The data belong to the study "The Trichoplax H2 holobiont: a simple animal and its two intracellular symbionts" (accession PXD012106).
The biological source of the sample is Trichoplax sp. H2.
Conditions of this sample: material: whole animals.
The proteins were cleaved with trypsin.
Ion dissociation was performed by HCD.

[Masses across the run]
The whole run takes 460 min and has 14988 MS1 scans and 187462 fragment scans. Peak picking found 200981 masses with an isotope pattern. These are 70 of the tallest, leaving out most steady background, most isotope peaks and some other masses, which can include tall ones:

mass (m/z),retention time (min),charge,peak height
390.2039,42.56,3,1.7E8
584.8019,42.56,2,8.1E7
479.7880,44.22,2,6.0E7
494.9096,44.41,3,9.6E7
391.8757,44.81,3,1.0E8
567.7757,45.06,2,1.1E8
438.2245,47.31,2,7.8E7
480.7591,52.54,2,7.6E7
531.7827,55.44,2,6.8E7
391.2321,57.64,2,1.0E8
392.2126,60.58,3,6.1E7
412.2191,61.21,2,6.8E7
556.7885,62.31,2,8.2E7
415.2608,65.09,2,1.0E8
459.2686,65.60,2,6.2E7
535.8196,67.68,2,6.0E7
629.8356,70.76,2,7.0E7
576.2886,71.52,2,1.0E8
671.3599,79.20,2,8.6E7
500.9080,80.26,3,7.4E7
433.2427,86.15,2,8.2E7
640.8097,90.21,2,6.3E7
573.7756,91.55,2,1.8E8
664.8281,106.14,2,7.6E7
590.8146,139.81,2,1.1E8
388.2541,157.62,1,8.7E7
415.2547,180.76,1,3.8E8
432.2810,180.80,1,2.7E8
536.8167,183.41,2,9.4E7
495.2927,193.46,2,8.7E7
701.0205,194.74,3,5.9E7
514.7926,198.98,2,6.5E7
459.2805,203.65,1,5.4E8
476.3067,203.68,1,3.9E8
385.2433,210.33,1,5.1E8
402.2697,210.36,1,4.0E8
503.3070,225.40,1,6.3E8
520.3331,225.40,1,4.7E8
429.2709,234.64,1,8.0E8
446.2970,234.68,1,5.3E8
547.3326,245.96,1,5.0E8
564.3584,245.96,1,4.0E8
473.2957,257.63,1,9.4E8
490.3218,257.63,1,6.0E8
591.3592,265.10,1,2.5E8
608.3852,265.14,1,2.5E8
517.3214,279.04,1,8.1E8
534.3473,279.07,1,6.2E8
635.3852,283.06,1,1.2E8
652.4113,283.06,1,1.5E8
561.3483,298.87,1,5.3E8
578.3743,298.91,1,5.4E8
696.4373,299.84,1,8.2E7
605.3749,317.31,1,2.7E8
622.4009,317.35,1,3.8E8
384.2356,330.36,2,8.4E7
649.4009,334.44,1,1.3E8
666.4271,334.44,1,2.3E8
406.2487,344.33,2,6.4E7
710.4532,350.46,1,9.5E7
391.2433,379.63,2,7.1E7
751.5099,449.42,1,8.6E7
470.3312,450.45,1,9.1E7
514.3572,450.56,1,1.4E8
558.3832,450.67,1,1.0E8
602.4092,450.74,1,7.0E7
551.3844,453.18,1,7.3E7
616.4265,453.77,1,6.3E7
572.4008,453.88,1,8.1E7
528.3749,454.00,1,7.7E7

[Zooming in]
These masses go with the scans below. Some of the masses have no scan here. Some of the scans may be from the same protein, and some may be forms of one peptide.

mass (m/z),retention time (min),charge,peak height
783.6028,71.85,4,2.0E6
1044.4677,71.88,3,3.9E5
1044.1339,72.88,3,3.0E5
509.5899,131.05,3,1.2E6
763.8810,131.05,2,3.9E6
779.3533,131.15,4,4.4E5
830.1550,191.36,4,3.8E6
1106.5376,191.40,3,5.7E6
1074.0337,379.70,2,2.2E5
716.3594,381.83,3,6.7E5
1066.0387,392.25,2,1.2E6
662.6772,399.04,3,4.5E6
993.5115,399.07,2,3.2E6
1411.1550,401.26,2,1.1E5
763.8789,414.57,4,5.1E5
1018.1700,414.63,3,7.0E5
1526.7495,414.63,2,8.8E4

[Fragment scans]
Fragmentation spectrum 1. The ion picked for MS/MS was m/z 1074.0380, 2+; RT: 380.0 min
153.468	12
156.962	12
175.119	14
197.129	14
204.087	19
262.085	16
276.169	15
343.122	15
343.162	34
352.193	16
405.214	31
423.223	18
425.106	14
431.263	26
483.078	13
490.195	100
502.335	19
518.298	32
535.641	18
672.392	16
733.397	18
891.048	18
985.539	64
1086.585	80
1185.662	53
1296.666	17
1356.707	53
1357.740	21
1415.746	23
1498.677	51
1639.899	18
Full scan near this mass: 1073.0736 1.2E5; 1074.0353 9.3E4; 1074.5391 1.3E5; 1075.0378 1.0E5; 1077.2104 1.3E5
Labelled peaks:
m/z 431.26: y4
m/z 672.39: y7
m/z 985.54: y11
m/z 1086.59: y12
m/z 1185.66: y13
m/z 1415.75: y15
m/z 343.16: b3
m/z 490.20: b4
m/z 1296.67: y14-18
m/z 262.09: internal NM(ox)
Call: DLNM(ox)IETEVTGAANAAVNVAK, probability 90%
From: Receptor expression-enhancing protein (TRIADDRAFT_37376, B3RSD9, Trichoplax adhaerens)

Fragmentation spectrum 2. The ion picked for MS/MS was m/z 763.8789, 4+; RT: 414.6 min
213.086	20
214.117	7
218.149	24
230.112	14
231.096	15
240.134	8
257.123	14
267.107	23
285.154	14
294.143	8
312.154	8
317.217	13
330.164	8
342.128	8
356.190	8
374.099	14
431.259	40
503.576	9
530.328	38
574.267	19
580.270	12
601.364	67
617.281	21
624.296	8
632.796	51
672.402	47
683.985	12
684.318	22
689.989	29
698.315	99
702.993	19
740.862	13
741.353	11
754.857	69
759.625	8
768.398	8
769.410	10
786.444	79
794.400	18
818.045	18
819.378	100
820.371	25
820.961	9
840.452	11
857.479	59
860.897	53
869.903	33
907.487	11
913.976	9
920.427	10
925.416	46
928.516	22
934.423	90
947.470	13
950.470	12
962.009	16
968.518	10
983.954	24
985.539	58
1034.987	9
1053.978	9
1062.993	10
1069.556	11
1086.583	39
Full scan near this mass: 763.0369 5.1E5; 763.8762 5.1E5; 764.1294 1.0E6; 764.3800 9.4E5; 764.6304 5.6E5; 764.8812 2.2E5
Compared with scan 1, this peptide measures about 905.43 Da heavier. Shared peaks include that scan's y4, y7, y11 and y12.
Labelled peaks:
m/z 218.15: y2
m/z 317.22: y3
m/z 431.26: y4
m/z 530.33: y5
m/z 601.36: y6
m/z 672.40: y7
m/z 786.44: y8
m/z 857.48: y9
m/z 928.52: y10
m/z 985.54: y11
m/z 1086.58: y12
m/z 267.11: b2
m/z 632.80: b10^2+
m/z 698.32: b11^2+
m/z 754.86: b12^2+
m/z 503.58: b12^3+
m/z 819.38: b13^2+
m/z 869.90: b14^2+
m/z 580.27: b14^3+
m/z 934.42: b15^2+
m/z 983.95: b16^2+
m/z 689.99: b17^3+
m/z 1062.99: b18^2+
m/z 818.05: b22^3+
m/z 769.41: y8-17
m/z 840.45: y9-17
m/z 968.52: y11-17
m/z 1069.56: y12-17
m/z 860.90: b14-18^2+
m/z 925.42: b15-18^2+
m/z 1053.98: b18-18^2+
m/z 759.63: parent-17^4+
m/z 213.09: internal ET-18
m/z 214.12: internal VN
m/z 230.11: internal TGA
m/z 231.10: internal ET
m/z 257.12: internal AAN
m/z 285.15: internal AVN
m/z 312.15: internal TEV-18
m/z 330.16: internal TEV
m/z 356.19: internal NAAV
Call: HEQEIERDLNMIETEVTGAANAAVNVAK, probability 99%
From: Receptor expression-enhancing protein (TRIADDRAFT_37376, B3RSD9, Trichoplax adhaerens)

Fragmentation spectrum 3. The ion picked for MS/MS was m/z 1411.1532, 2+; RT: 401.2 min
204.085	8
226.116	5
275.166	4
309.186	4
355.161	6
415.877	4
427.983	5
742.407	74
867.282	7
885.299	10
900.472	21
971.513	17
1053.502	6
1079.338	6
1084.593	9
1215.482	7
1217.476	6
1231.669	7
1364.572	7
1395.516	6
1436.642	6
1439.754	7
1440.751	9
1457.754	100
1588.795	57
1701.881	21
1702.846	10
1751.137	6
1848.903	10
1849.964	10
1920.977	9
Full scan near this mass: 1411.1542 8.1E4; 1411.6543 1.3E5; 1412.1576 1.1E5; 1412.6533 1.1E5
Labelled peaks: no ion series assigned
Call: unknown

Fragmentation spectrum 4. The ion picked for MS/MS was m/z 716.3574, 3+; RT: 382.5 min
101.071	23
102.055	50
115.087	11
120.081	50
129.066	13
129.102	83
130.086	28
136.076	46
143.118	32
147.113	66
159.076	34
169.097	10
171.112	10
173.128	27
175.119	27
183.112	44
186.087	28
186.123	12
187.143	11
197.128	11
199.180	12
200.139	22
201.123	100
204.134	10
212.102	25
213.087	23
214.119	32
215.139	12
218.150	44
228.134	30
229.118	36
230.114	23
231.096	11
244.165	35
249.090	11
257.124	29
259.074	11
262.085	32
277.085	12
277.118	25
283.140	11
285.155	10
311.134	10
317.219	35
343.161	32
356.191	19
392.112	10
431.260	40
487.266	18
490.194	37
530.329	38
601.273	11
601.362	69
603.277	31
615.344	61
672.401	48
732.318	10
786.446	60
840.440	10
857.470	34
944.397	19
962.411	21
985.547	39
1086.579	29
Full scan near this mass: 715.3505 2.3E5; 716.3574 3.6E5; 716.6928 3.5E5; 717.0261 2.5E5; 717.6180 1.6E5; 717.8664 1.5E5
Same neutral mass as scan 1, at another charge, but 3 min later. Recurring here: scan 1's b3, b4, y4, y7, y11 and y12.
Labelled peaks:
m/z 147.11: y1
m/z 218.15: y2
m/z 317.22: y3
m/z 431.26: y4
m/z 530.33: y5
m/z 601.36: y6
m/z 672.40: y7
m/z 786.45: y8
m/z 857.47: y9
m/z 985.55: y11
m/z 1086.58: y12
m/z 229.12: b2
m/z 343.16: b3
m/z 490.19: b4
m/z 603.28: b5
m/z 732.32: b6
m/z 962.41: b8
m/z 129.10: y1-18
m/z 130.09: y1-17
m/z 200.14: y2-18
m/z 944.40: b8-18
m/z 201.12: a2
m/z 101.07: internal GA-28
m/z 129.07: internal GA
m/z 143.12: internal AV-28
m/z 159.08: internal TG
m/z 171.11: internal AV
m/z 186.09: internal AN
m/z 186.12: internal VN-28
m/z 212.10: internal TGA-18
m/z 213.09: internal ET-18
m/z 214.12: internal VN
m/z 228.13: internal LN
m/z 230.11: internal TGA
m/z 231.10: internal ET
m/z 257.12: internal AAN
m/z 262.09: internal NM(ox)
m/z 285.16: internal AVN
m/z 356.19: internal NAAV
m/z 102.06: imm(E)
Call: DLNM(ox)IETEVTGAANAAVNVAK, probability 99%
From: Receptor expression-enhancing protein (TRIADDRAFT_37376, B3RSD9, Trichoplax adhaerens)

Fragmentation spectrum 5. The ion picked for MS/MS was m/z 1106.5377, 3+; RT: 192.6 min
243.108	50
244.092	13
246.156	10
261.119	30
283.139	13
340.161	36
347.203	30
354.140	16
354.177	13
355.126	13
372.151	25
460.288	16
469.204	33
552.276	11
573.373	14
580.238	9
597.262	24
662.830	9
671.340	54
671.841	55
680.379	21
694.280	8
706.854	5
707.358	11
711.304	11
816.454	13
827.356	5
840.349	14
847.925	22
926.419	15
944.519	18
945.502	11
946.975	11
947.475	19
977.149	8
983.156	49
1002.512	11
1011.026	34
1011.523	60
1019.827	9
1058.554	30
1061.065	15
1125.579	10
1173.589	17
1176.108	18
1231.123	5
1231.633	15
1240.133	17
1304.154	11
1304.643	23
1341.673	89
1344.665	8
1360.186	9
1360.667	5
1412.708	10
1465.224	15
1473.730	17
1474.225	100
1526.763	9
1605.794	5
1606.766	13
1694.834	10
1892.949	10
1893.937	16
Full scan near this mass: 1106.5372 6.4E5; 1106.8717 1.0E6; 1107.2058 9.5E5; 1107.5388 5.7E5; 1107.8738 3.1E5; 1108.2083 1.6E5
Labelled peaks:
m/z 246.16: y2
m/z 347.20: y3
m/z 460.29: y4
m/z 573.37: y5
m/z 816.45: y7
m/z 944.52: y9
m/z 1058.55: y10
m/z 1173.59: y11
m/z 1341.67: y13
m/z 671.34: y13^2+
m/z 1412.71: y14
m/z 706.85: y14^2+
m/z 1526.76: y15
m/z 1694.83: y17
m/z 847.93: y17^2+
m/z 1892.95: y19
m/z 946.98: y19^2+
m/z 1011.03: y20^2+
m/z 1304.15: y25^2+
m/z 1473.73: y28^2+
m/z 244.09: b2
m/z 372.15: b3
m/z 469.20: b4
m/z 711.30: b6
m/z 840.35: b7
m/z 662.83: y13-17^2+
m/z 1002.51: y20-17^2+
m/z 1231.12: y24-17^2+
m/z 1465.22: y28-17^2+
m/z 354.14: b3-18
m/z 355.13: b3-17
m/z 694.28: b6-17
m/z 243.11: internal NQ
m/z 283.14: internal PAN
m/z 340.16: internal NQP
m/z 354.18: internal PANA
m/z 552.28: internal PTPANA
m/z 597.26: internal PNQEQ
m/z 671.84: y13^2+ 13C
m/z 947.48: y19^2+ 13C
m/z 1011.52: y20^2+ 13C
m/z 1893.94: y19 13C
Call: (ac)-SNQPNQEQTEVKPTPANAPADNGANELLTAR, probability 98%
From: Receptor expression-enhancing protein (TRIADDRAFT_37376, B3RSD9, Trichoplax adhaerens)

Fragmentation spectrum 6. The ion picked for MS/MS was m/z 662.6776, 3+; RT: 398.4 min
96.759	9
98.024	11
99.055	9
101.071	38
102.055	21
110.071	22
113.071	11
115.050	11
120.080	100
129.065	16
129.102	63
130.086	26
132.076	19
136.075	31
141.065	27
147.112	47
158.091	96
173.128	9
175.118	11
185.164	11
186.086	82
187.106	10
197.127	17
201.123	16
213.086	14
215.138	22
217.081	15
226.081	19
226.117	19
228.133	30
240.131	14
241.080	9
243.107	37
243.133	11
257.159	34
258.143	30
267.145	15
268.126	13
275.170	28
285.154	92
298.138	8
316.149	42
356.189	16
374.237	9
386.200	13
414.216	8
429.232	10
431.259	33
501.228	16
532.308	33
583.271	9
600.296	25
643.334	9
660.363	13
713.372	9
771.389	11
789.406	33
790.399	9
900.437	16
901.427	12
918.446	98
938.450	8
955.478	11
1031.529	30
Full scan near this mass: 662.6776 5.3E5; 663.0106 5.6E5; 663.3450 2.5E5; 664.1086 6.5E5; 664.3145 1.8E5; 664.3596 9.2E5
Labelled peaks:
m/z 147.11: y1
m/z 275.17: y2
m/z 374.24: y3
m/z 431.26: y4
m/z 532.31: y5
m/z 660.36: y6
m/z 789.41: y7
m/z 918.45: y8
m/z 1031.53: y9
m/z 186.09: b2
m/z 285.15: b3
m/z 386.20: b4
m/z 501.23: b5
m/z 600.30: b6
m/z 713.37: b7
m/z 955.48: b9
m/z 129.10: y1-18
m/z 130.09: y1-17
m/z 258.14: y2-17
m/z 643.33: y6-17
m/z 771.39: y7-18
m/z 900.44: y8-18
m/z 901.43: y8-17
m/z 267.15: b3-18
m/z 268.13: b3-17
m/z 583.27: b6-17
m/z 938.45: b9-17
m/z 158.09: a2
m/z 257.16: a3
m/z 173.13: internal VT-28
m/z 201.12: internal VT
m/z 215.14: internal IE-28
m/z 217.08: internal TD
m/z 228.13: internal LN
m/z 243.11: internal NQ
m/z 243.13: internal IE
m/z 298.14: internal VTD-18
m/z 316.15: internal VTD
m/z 356.19: internal LNQ
m/z 429.23: internal TDVL
m/z 101.07: imm(Q)
m/z 102.06: imm(E)
Call: NAVTDVLNQIEEQTGVQK, probability 99%
From: Receptor expression-enhancing protein (TRIADDRAFT_37376, B3RSD9, Trichoplax adhaerens)

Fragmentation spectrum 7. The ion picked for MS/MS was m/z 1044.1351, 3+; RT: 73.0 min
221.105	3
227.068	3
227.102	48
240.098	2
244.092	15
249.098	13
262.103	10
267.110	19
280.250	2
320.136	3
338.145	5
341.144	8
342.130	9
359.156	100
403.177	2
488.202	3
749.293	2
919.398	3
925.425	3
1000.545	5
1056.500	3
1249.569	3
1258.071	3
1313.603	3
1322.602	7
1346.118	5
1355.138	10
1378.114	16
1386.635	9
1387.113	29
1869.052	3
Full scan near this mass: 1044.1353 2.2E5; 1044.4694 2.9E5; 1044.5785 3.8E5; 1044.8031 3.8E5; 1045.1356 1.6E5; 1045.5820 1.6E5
Labelled peaks:
m/z 262.10: y2
m/z 359.16: y3
m/z 488.20: y4
m/z 267.11: b2
m/z 338.15: b3
m/z 1258.07: b23^2+
m/z 1386.64: b25^2+
m/z 244.09: y2-18
m/z 341.14: y3-18
m/z 342.13: y3-17
m/z 249.10: b2-18
m/z 320.14: b3-18
m/z 1056.50: b19-17^2+
m/z 1249.57: b23-17^2+
m/z 1313.60: b24-17^2+
m/z 1378.11: b25-17^2+
m/z 227.10: internal EP
Call: EHATTAAQQHLVDQM(ox)QHSVSGNQQEPEN, probability 60%
From: Receptor expression-enhancing protein (TRIADDRAFT_37376, B3RSD9, Trichoplax adhaerens), if the peptide is right

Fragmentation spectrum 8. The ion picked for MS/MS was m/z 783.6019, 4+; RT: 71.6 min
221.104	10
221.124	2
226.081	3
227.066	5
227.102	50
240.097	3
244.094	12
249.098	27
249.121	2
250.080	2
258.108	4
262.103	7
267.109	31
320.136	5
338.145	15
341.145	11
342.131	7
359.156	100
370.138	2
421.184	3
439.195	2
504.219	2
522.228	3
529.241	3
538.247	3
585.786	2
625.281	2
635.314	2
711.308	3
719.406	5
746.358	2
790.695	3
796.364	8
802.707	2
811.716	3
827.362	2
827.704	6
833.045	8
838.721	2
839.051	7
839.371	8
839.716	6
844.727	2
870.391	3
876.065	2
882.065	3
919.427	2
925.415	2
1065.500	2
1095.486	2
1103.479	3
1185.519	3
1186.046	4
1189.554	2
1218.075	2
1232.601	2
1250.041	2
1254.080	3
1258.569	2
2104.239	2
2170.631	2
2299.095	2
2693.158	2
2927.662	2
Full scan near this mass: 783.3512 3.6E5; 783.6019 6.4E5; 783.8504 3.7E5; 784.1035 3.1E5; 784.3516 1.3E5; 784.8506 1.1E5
Labelled peaks:
m/z 262.10: y2
m/z 359.16: y3
m/z 267.11: b2
m/z 338.15: b3
m/z 439.20: b4
m/z 538.25: b10^2+
m/z 796.36: b22^3+
m/z 839.05: b23^3+
m/z 244.09: y2-18
m/z 341.15: y3-18
m/z 342.13: y3-17
m/z 249.10: b2-18
m/z 320.14: b3-18
m/z 421.18: b4-18
m/z 522.23: b5-18
m/z 529.24: b10-18^2+
m/z 585.79: b11-18^2+
m/z 635.31: b12-18^2+
m/z 1185.52: b22-17^2+
m/z 227.10: internal EP
m/z 240.10: internal QE-18
m/z 258.11: internal QE
Call: EHATTAAQQHLVDQM(ox)QHSVSGNQQEPEN via the M+1 peak, probability 45%; or EHATTAAQQHLVDQM(ox)QHSVSGN(deam)QQEPEN, probability 15%; or EHATTAAQQHLVDQM(ox)Q(deam)HSVSGNQQEPEN, probability 10%
From: Receptor expression-enhancing protein (TRIADDRAFT_37376, B3RSD9, Trichoplax adhaerens), if the peptide is right

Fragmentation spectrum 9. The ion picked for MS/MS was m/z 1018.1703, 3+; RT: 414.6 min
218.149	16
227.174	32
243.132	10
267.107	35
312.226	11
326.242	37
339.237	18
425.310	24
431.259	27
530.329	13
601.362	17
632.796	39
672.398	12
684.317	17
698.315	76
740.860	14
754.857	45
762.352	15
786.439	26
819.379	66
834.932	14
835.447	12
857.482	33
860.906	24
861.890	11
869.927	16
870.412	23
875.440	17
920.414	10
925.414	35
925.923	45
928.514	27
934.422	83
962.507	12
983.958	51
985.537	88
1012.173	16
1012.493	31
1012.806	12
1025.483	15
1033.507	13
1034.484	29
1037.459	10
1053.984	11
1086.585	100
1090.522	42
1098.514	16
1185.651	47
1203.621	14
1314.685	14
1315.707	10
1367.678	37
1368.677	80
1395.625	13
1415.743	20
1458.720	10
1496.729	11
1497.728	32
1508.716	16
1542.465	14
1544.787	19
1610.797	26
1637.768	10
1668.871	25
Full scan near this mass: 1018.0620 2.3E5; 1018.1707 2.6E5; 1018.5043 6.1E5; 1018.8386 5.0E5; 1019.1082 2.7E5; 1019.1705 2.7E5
The same neutral mass as scan 2, in a different charge state and at about the same time. Shared peaks include that scan's y5, y6, y7, y8, y9, y10, y11 and y12.
Labelled peaks:
m/z 218.15: y2
m/z 431.26: y4
m/z 530.33: y5
m/z 601.36: y6
m/z 672.40: y7
m/z 786.44: y8
m/z 857.48: y9
m/z 928.51: y10
m/z 985.54: y11
m/z 1086.59: y12
m/z 1185.65: y13
m/z 1314.69: y14
m/z 1415.74: y15
m/z 1544.79: y16
m/z 267.11: b2
m/z 1037.46: b8
m/z 632.80: b10^2+
m/z 1395.63: b11
m/z 698.32: b11^2+
m/z 1508.72: b12
m/z 754.86: b12^2+
m/z 819.38: b13^2+
m/z 934.42: b15^2+
m/z 983.96: b16^2+
m/z 1034.48: b17^2+
m/z 1098.51: b19^2+
m/z 860.91: b14-18^2+
m/z 925.41: b15-18^2+
m/z 1025.48: b17-18^2+
m/z 1053.98: b18-18^2+
m/z 1012.17: parent-18^3+
m/z 1012.49: parent-17^3+
m/z 243.13: internal EI
m/z 925.92: b15-18^2+ 13C
Call: HEQEIERDLNMIETEVTGAANAAVNVAK, probability 99%
From: Receptor expression-enhancing protein (TRIADDRAFT_37376, B3RSD9, Trichoplax adhaerens)

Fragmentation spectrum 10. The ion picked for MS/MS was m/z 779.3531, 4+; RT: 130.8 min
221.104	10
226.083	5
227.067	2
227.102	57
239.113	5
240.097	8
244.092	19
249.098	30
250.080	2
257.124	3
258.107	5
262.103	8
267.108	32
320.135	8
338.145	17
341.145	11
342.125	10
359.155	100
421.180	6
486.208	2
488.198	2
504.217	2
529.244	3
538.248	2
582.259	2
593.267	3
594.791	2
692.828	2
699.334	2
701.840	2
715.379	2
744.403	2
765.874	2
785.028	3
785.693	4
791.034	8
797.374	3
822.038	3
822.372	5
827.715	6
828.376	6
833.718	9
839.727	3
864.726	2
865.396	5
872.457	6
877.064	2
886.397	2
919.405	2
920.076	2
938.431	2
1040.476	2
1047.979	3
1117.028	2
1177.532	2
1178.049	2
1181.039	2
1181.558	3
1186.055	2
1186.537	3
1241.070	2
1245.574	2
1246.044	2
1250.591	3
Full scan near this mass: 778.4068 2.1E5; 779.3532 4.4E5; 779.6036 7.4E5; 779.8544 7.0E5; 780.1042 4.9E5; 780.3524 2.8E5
Labelled peaks:
m/z 262.10: y2
m/z 359.16: y3
m/z 488.20: y4
m/z 267.11: b2
m/z 338.15: b3
m/z 938.43: b9
m/z 538.25: b10^2+
m/z 594.79: b11^2+
m/z 701.84: b13^2+
m/z 765.87: b14^2+
m/z 1186.06: b22^2+
m/z 791.03: b22^3+
m/z 833.72: b23^3+
m/z 244.09: y2-18
m/z 341.15: y3-18
m/z 342.13: y3-17
m/z 249.10: b2-18
m/z 320.14: b3-18
m/z 421.18: b4-18
m/z 593.27: b6-18
m/z 529.24: b10-18^2+
m/z 692.83: b13-18^2+
m/z 1177.53: b22-17^2+
m/z 1241.07: b23-18^2+
m/z 239.11: a2
m/z 227.10: internal EP
m/z 240.10: internal QE-18
m/z 257.12: internal QQ
m/z 258.11: internal QE
Call: EHATTAAQQHLVDQMQHSVSGNQQEPEN, probability 90%
From: Receptor expression-enhancing protein (TRIADDRAFT_37376, B3RSD9, Trichoplax adhaerens)

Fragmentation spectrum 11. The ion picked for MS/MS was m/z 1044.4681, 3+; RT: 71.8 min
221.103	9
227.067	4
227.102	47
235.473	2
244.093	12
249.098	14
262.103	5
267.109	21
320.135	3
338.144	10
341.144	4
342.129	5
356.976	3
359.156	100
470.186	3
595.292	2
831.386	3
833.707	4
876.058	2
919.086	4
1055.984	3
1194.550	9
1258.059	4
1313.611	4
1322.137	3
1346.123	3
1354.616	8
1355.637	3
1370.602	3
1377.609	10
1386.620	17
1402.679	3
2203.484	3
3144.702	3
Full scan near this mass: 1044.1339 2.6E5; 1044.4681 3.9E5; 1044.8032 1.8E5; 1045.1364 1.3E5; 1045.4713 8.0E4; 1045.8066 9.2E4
Labelled peaks:
m/z 262.10: y2
m/z 359.16: y3
m/z 267.11: b2
m/z 338.14: b3
m/z 1402.68: b13
m/z 1258.06: b23^2+
m/z 1386.62: b25^2+
m/z 244.09: y2-18
m/z 341.14: y3-18
m/z 342.13: y3-17
m/z 470.19: y4-18
m/z 249.10: b2-18
m/z 320.14: b3-18
m/z 1055.98: b19-18^2+
m/z 1377.61: b25-18^2+
m/z 227.10: internal EP
Call: EHATTAAQQHLVDQM(ox)QHSVSGNQQEPEN via the M+1 peak, probability 60%
From: Receptor expression-enhancing protein (TRIADDRAFT_37376, B3RSD9, Trichoplax adhaerens), if the peptide is right

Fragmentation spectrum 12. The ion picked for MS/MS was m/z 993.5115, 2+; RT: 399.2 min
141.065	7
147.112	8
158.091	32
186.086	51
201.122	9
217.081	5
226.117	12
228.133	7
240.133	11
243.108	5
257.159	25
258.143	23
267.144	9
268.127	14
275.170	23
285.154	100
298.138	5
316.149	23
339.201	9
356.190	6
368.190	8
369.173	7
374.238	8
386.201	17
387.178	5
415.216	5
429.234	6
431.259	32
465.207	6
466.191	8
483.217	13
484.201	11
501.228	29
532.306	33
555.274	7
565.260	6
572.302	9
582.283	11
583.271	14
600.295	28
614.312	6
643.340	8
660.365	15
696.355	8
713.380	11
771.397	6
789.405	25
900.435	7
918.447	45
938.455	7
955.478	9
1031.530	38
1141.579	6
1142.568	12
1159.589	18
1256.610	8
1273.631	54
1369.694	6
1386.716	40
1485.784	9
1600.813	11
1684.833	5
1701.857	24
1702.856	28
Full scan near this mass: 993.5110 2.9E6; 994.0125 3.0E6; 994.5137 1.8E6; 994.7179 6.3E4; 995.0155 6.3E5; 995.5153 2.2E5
The same neutral mass as scan 6, in a different charge state. Recurring here: that scan's y2, y3, y4, y5, y6, y7, y8 and y9.
Labelled peaks:
m/z 147.11: y1
m/z 275.17: y2
m/z 374.24: y3
m/z 431.26: y4
m/z 532.31: y5
m/z 660.37: y6
m/z 789.41: y7
m/z 918.45: y8
m/z 1031.53: y9
m/z 1159.59: y10
m/z 1273.63: y11
m/z 1386.72: y12
m/z 1485.78: y13
m/z 1600.81: y14
m/z 1701.86: y15
m/z 186.09: b2
m/z 285.15: b3
m/z 386.20: b4
m/z 501.23: b5
m/z 600.30: b6
m/z 713.38: b7
m/z 955.48: b9
m/z 258.14: y2-17
m/z 643.34: y6-17
m/z 771.40: y7-18
m/z 900.44: y8-18
m/z 1141.58: y10-18
m/z 1142.57: y10-17
m/z 1256.61: y11-17
m/z 1369.69: y12-17
m/z 1684.83: y15-17
m/z 267.14: b3-18
m/z 268.13: b3-17
m/z 368.19: b4-18
m/z 369.17: b4-17
m/z 483.22: b5-18
m/z 484.20: b5-17
m/z 582.28: b6-18
m/z 583.27: b6-17
m/z 696.36: b7-17
m/z 938.46: b9-17
m/z 158.09: a2
m/z 257.16: a3
m/z 572.30: a6
m/z 201.12: internal VT
m/z 217.08: internal TD
m/z 228.13: internal LN
m/z 243.11: internal NQ
m/z 298.14: internal VTD-18
m/z 316.15: internal VTD
m/z 356.19: internal LNQ
m/z 415.22: internal VTDV
m/z 429.23: internal TDVL
m/z 1702.86: y15 13C
Call: NAVTDVLNQIEEQTGVQK, probability 99%
From: Receptor expression-enhancing protein (TRIADDRAFT_37376, B3RSD9, Trichoplax adhaerens)

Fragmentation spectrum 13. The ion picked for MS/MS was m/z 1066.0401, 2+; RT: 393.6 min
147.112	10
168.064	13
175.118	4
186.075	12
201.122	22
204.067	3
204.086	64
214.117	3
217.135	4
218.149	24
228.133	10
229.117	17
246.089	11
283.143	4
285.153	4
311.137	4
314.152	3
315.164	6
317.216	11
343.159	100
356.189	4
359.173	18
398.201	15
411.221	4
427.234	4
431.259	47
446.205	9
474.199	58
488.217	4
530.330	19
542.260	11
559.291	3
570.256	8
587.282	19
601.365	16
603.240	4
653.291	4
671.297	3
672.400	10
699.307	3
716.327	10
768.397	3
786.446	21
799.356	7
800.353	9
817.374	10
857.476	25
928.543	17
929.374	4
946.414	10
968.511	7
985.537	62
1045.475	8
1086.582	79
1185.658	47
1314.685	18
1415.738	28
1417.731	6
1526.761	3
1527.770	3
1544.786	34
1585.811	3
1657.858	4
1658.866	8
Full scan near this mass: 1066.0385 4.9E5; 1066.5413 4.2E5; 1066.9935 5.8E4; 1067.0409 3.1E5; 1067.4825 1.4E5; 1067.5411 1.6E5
Compared with scan 4, this peptide measures about 15.98 Da lighter. The peaks in common include that scan's y4, y5, y6, y7, y8, y9, y11 and y12. Shifted by that mass: that scan's b4 to 474.20, b5 to 587.28, b6 to 716.33, b8 to 946.41.
Labelled peaks:
m/z 147.11: y1
m/z 218.15: y2
m/z 317.22: y3
m/z 431.26: y4
m/z 530.33: y5
m/z 601.37: y6
m/z 672.40: y7
m/z 786.45: y8
m/z 857.48: y9
m/z 985.54: y11
m/z 1086.58: y12
m/z 1185.66: y13
m/z 1314.69: y14
m/z 1415.74: y15
m/z 1544.79: y16
m/z 1657.86: y17
m/z 229.12: b2
m/z 343.16: b3
m/z 474.20: b4
m/z 587.28: b5
m/z 716.33: b6
m/z 817.37: b7
m/z 946.41: b8
m/z 1045.48: b9
m/z 968.51: y11-17
m/z 1526.76: y16-18
m/z 1527.77: y16-17
m/z 570.26: b5-17
m/z 699.31: b6-17
m/z 799.36: b7-18
m/z 800.35: b7-17
m/z 929.37: b8-17
m/z 201.12: a2
m/z 315.16: a3
m/z 446.21: a4
m/z 559.29: a5
m/z 214.12: internal VN
m/z 228.13: internal LN
m/z 246.09: internal NM
m/z 285.15: internal AVN
m/z 356.19: internal NAAV
m/z 359.17: internal LNM
m/z 488.22: internal NMIE
Call: DLNMIETEVTGAANAAVNVAK, probability 99%
From: Receptor expression-enhancing protein (TRIADDRAFT_37376, B3RSD9, Trichoplax adhaerens)

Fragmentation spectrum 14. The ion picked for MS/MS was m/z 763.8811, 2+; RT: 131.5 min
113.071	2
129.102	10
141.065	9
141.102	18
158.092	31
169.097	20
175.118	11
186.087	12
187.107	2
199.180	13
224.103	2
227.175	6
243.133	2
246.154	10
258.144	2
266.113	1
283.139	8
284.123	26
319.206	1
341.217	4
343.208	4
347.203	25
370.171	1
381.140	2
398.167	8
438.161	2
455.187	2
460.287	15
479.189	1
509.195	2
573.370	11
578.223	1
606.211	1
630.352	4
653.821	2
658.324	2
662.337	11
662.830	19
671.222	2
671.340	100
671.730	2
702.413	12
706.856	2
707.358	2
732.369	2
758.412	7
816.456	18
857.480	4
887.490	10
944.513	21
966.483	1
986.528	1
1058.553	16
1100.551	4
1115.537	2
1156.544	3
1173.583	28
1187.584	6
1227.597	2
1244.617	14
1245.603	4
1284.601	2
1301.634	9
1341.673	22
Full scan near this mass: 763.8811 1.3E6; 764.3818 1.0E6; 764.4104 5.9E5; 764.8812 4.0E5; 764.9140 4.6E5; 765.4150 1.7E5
Relative to scan 5, this peptide measures about 1790.84 Da lighter. Shared peaks include scan 5's y5, y7, y9, y10, y11, y13, y13^2+ and y14^2+.
Labelled peaks:
m/z 175.12: y1
m/z 246.15: y2
m/z 347.20: y3
m/z 460.29: y4
m/z 573.37: y5
m/z 702.41: y6
m/z 816.46: y7
m/z 887.49: y8
m/z 944.51: y9
m/z 1058.55: y10
m/z 1173.58: y11
m/z 1244.62: y12
m/z 1341.67: y13
m/z 671.34: y13^2+
m/z 706.86: y14^2+
m/z 186.09: b2
m/z 283.14: b3
m/z 1227.60: y12-17
m/z 662.34: y13-18^2+
m/z 662.83: y13-17^2+
m/z 266.11: b3-17
m/z 158.09: a2
m/z 141.10: internal AP-28
m/z 169.10: internal AP
m/z 199.18: internal LL-28
m/z 227.18: internal LL
m/z 243.13: internal EL
m/z 284.12: internal PAD
m/z 398.17: internal PADN
m/z 455.19: internal PADNG
m/z 707.36: y14^2+ 13C
Call: NAPADNGANELLTAR, probability 99%
From: Receptor expression-enhancing protein (TRIADDRAFT_37376, B3RSD9, Trichoplax adhaerens)

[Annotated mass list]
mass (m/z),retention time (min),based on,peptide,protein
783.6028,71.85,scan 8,EHATTAAQQHLVDQM(ox)QHSVSGNQQEPEN via the M+1 peak (only a guess),"Receptor expression-enhancing protein (B3RSD9), if the peptide is right"
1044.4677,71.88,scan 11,EHATTAAQQHLVDQM(ox)QHSVSGNQQEPEN via the M+1 peak (uncertain),"Receptor expression-enhancing protein (B3RSD9), if the peptide is right"
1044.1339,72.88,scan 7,EHATTAAQQHLVDQM(ox)QHSVSGNQQEPEN (uncertain),"Receptor expression-enhancing protein (B3RSD9), if the peptide is right"
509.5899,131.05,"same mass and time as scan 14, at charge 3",NAPADNGANELLTAR,Receptor expression-enhancing protein (B3RSD9)
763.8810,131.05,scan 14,NAPADNGANELLTAR,Receptor expression-enhancing protein (B3RSD9)
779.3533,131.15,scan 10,EHATTAAQQHLVDQMQHSVSGNQQEPEN,Receptor expression-enhancing protein (B3RSD9)
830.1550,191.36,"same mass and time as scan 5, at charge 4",(ac)-SNQPNQEQTEVKPTPANAPADNGANELLTAR,Receptor expression-enhancing protein (B3RSD9)
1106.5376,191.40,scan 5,(ac)-SNQPNQEQTEVKPTPANAPADNGANELLTAR,Receptor expression-enhancing protein (B3RSD9)
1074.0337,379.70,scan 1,DLNM(ox)IETEVTGAANAAVNVAK,Receptor expression-enhancing protein (B3RSD9)
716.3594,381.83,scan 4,DLNM(ox)IETEVTGAANAAVNVAK,Receptor expression-enhancing protein (B3RSD9)
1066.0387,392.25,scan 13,DLNMIETEVTGAANAAVNVAK,Receptor expression-enhancing protein (B3RSD9)
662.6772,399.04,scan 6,NAVTDVLNQIEEQTGVQK,Receptor expression-enhancing protein (B3RSD9)
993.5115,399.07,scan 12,NAVTDVLNQIEEQTGVQK,Receptor expression-enhancing protein (B3RSD9)
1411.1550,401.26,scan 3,unassigned,-
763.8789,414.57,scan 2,HEQEIERDLNMIETEVTGAANAAVNVAK,Receptor expression-enhancing protein (B3RSD9)
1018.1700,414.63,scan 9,HEQEIERDLNMIETEVTGAANAAVNVAK,Receptor expression-enhancing protein (B3RSD9)
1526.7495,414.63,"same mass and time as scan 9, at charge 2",HEQEIERDLNMIETEVTGAANAAVNVAK,Receptor expression-enhancing protein (B3RSD9)

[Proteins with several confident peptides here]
- Scans 1, 2, 4, 5, 6, 9, 10, 12, 13 and 14: 6 peptides of Receptor expression-enhancing protein (TRIADDRAFT_37376, B3RSD9, Trichoplax adhaerens). These scans cover residues 2-32, 43-60 and 174-229 of its 229 residues. Scans 7, 8 and 11 may belong here too.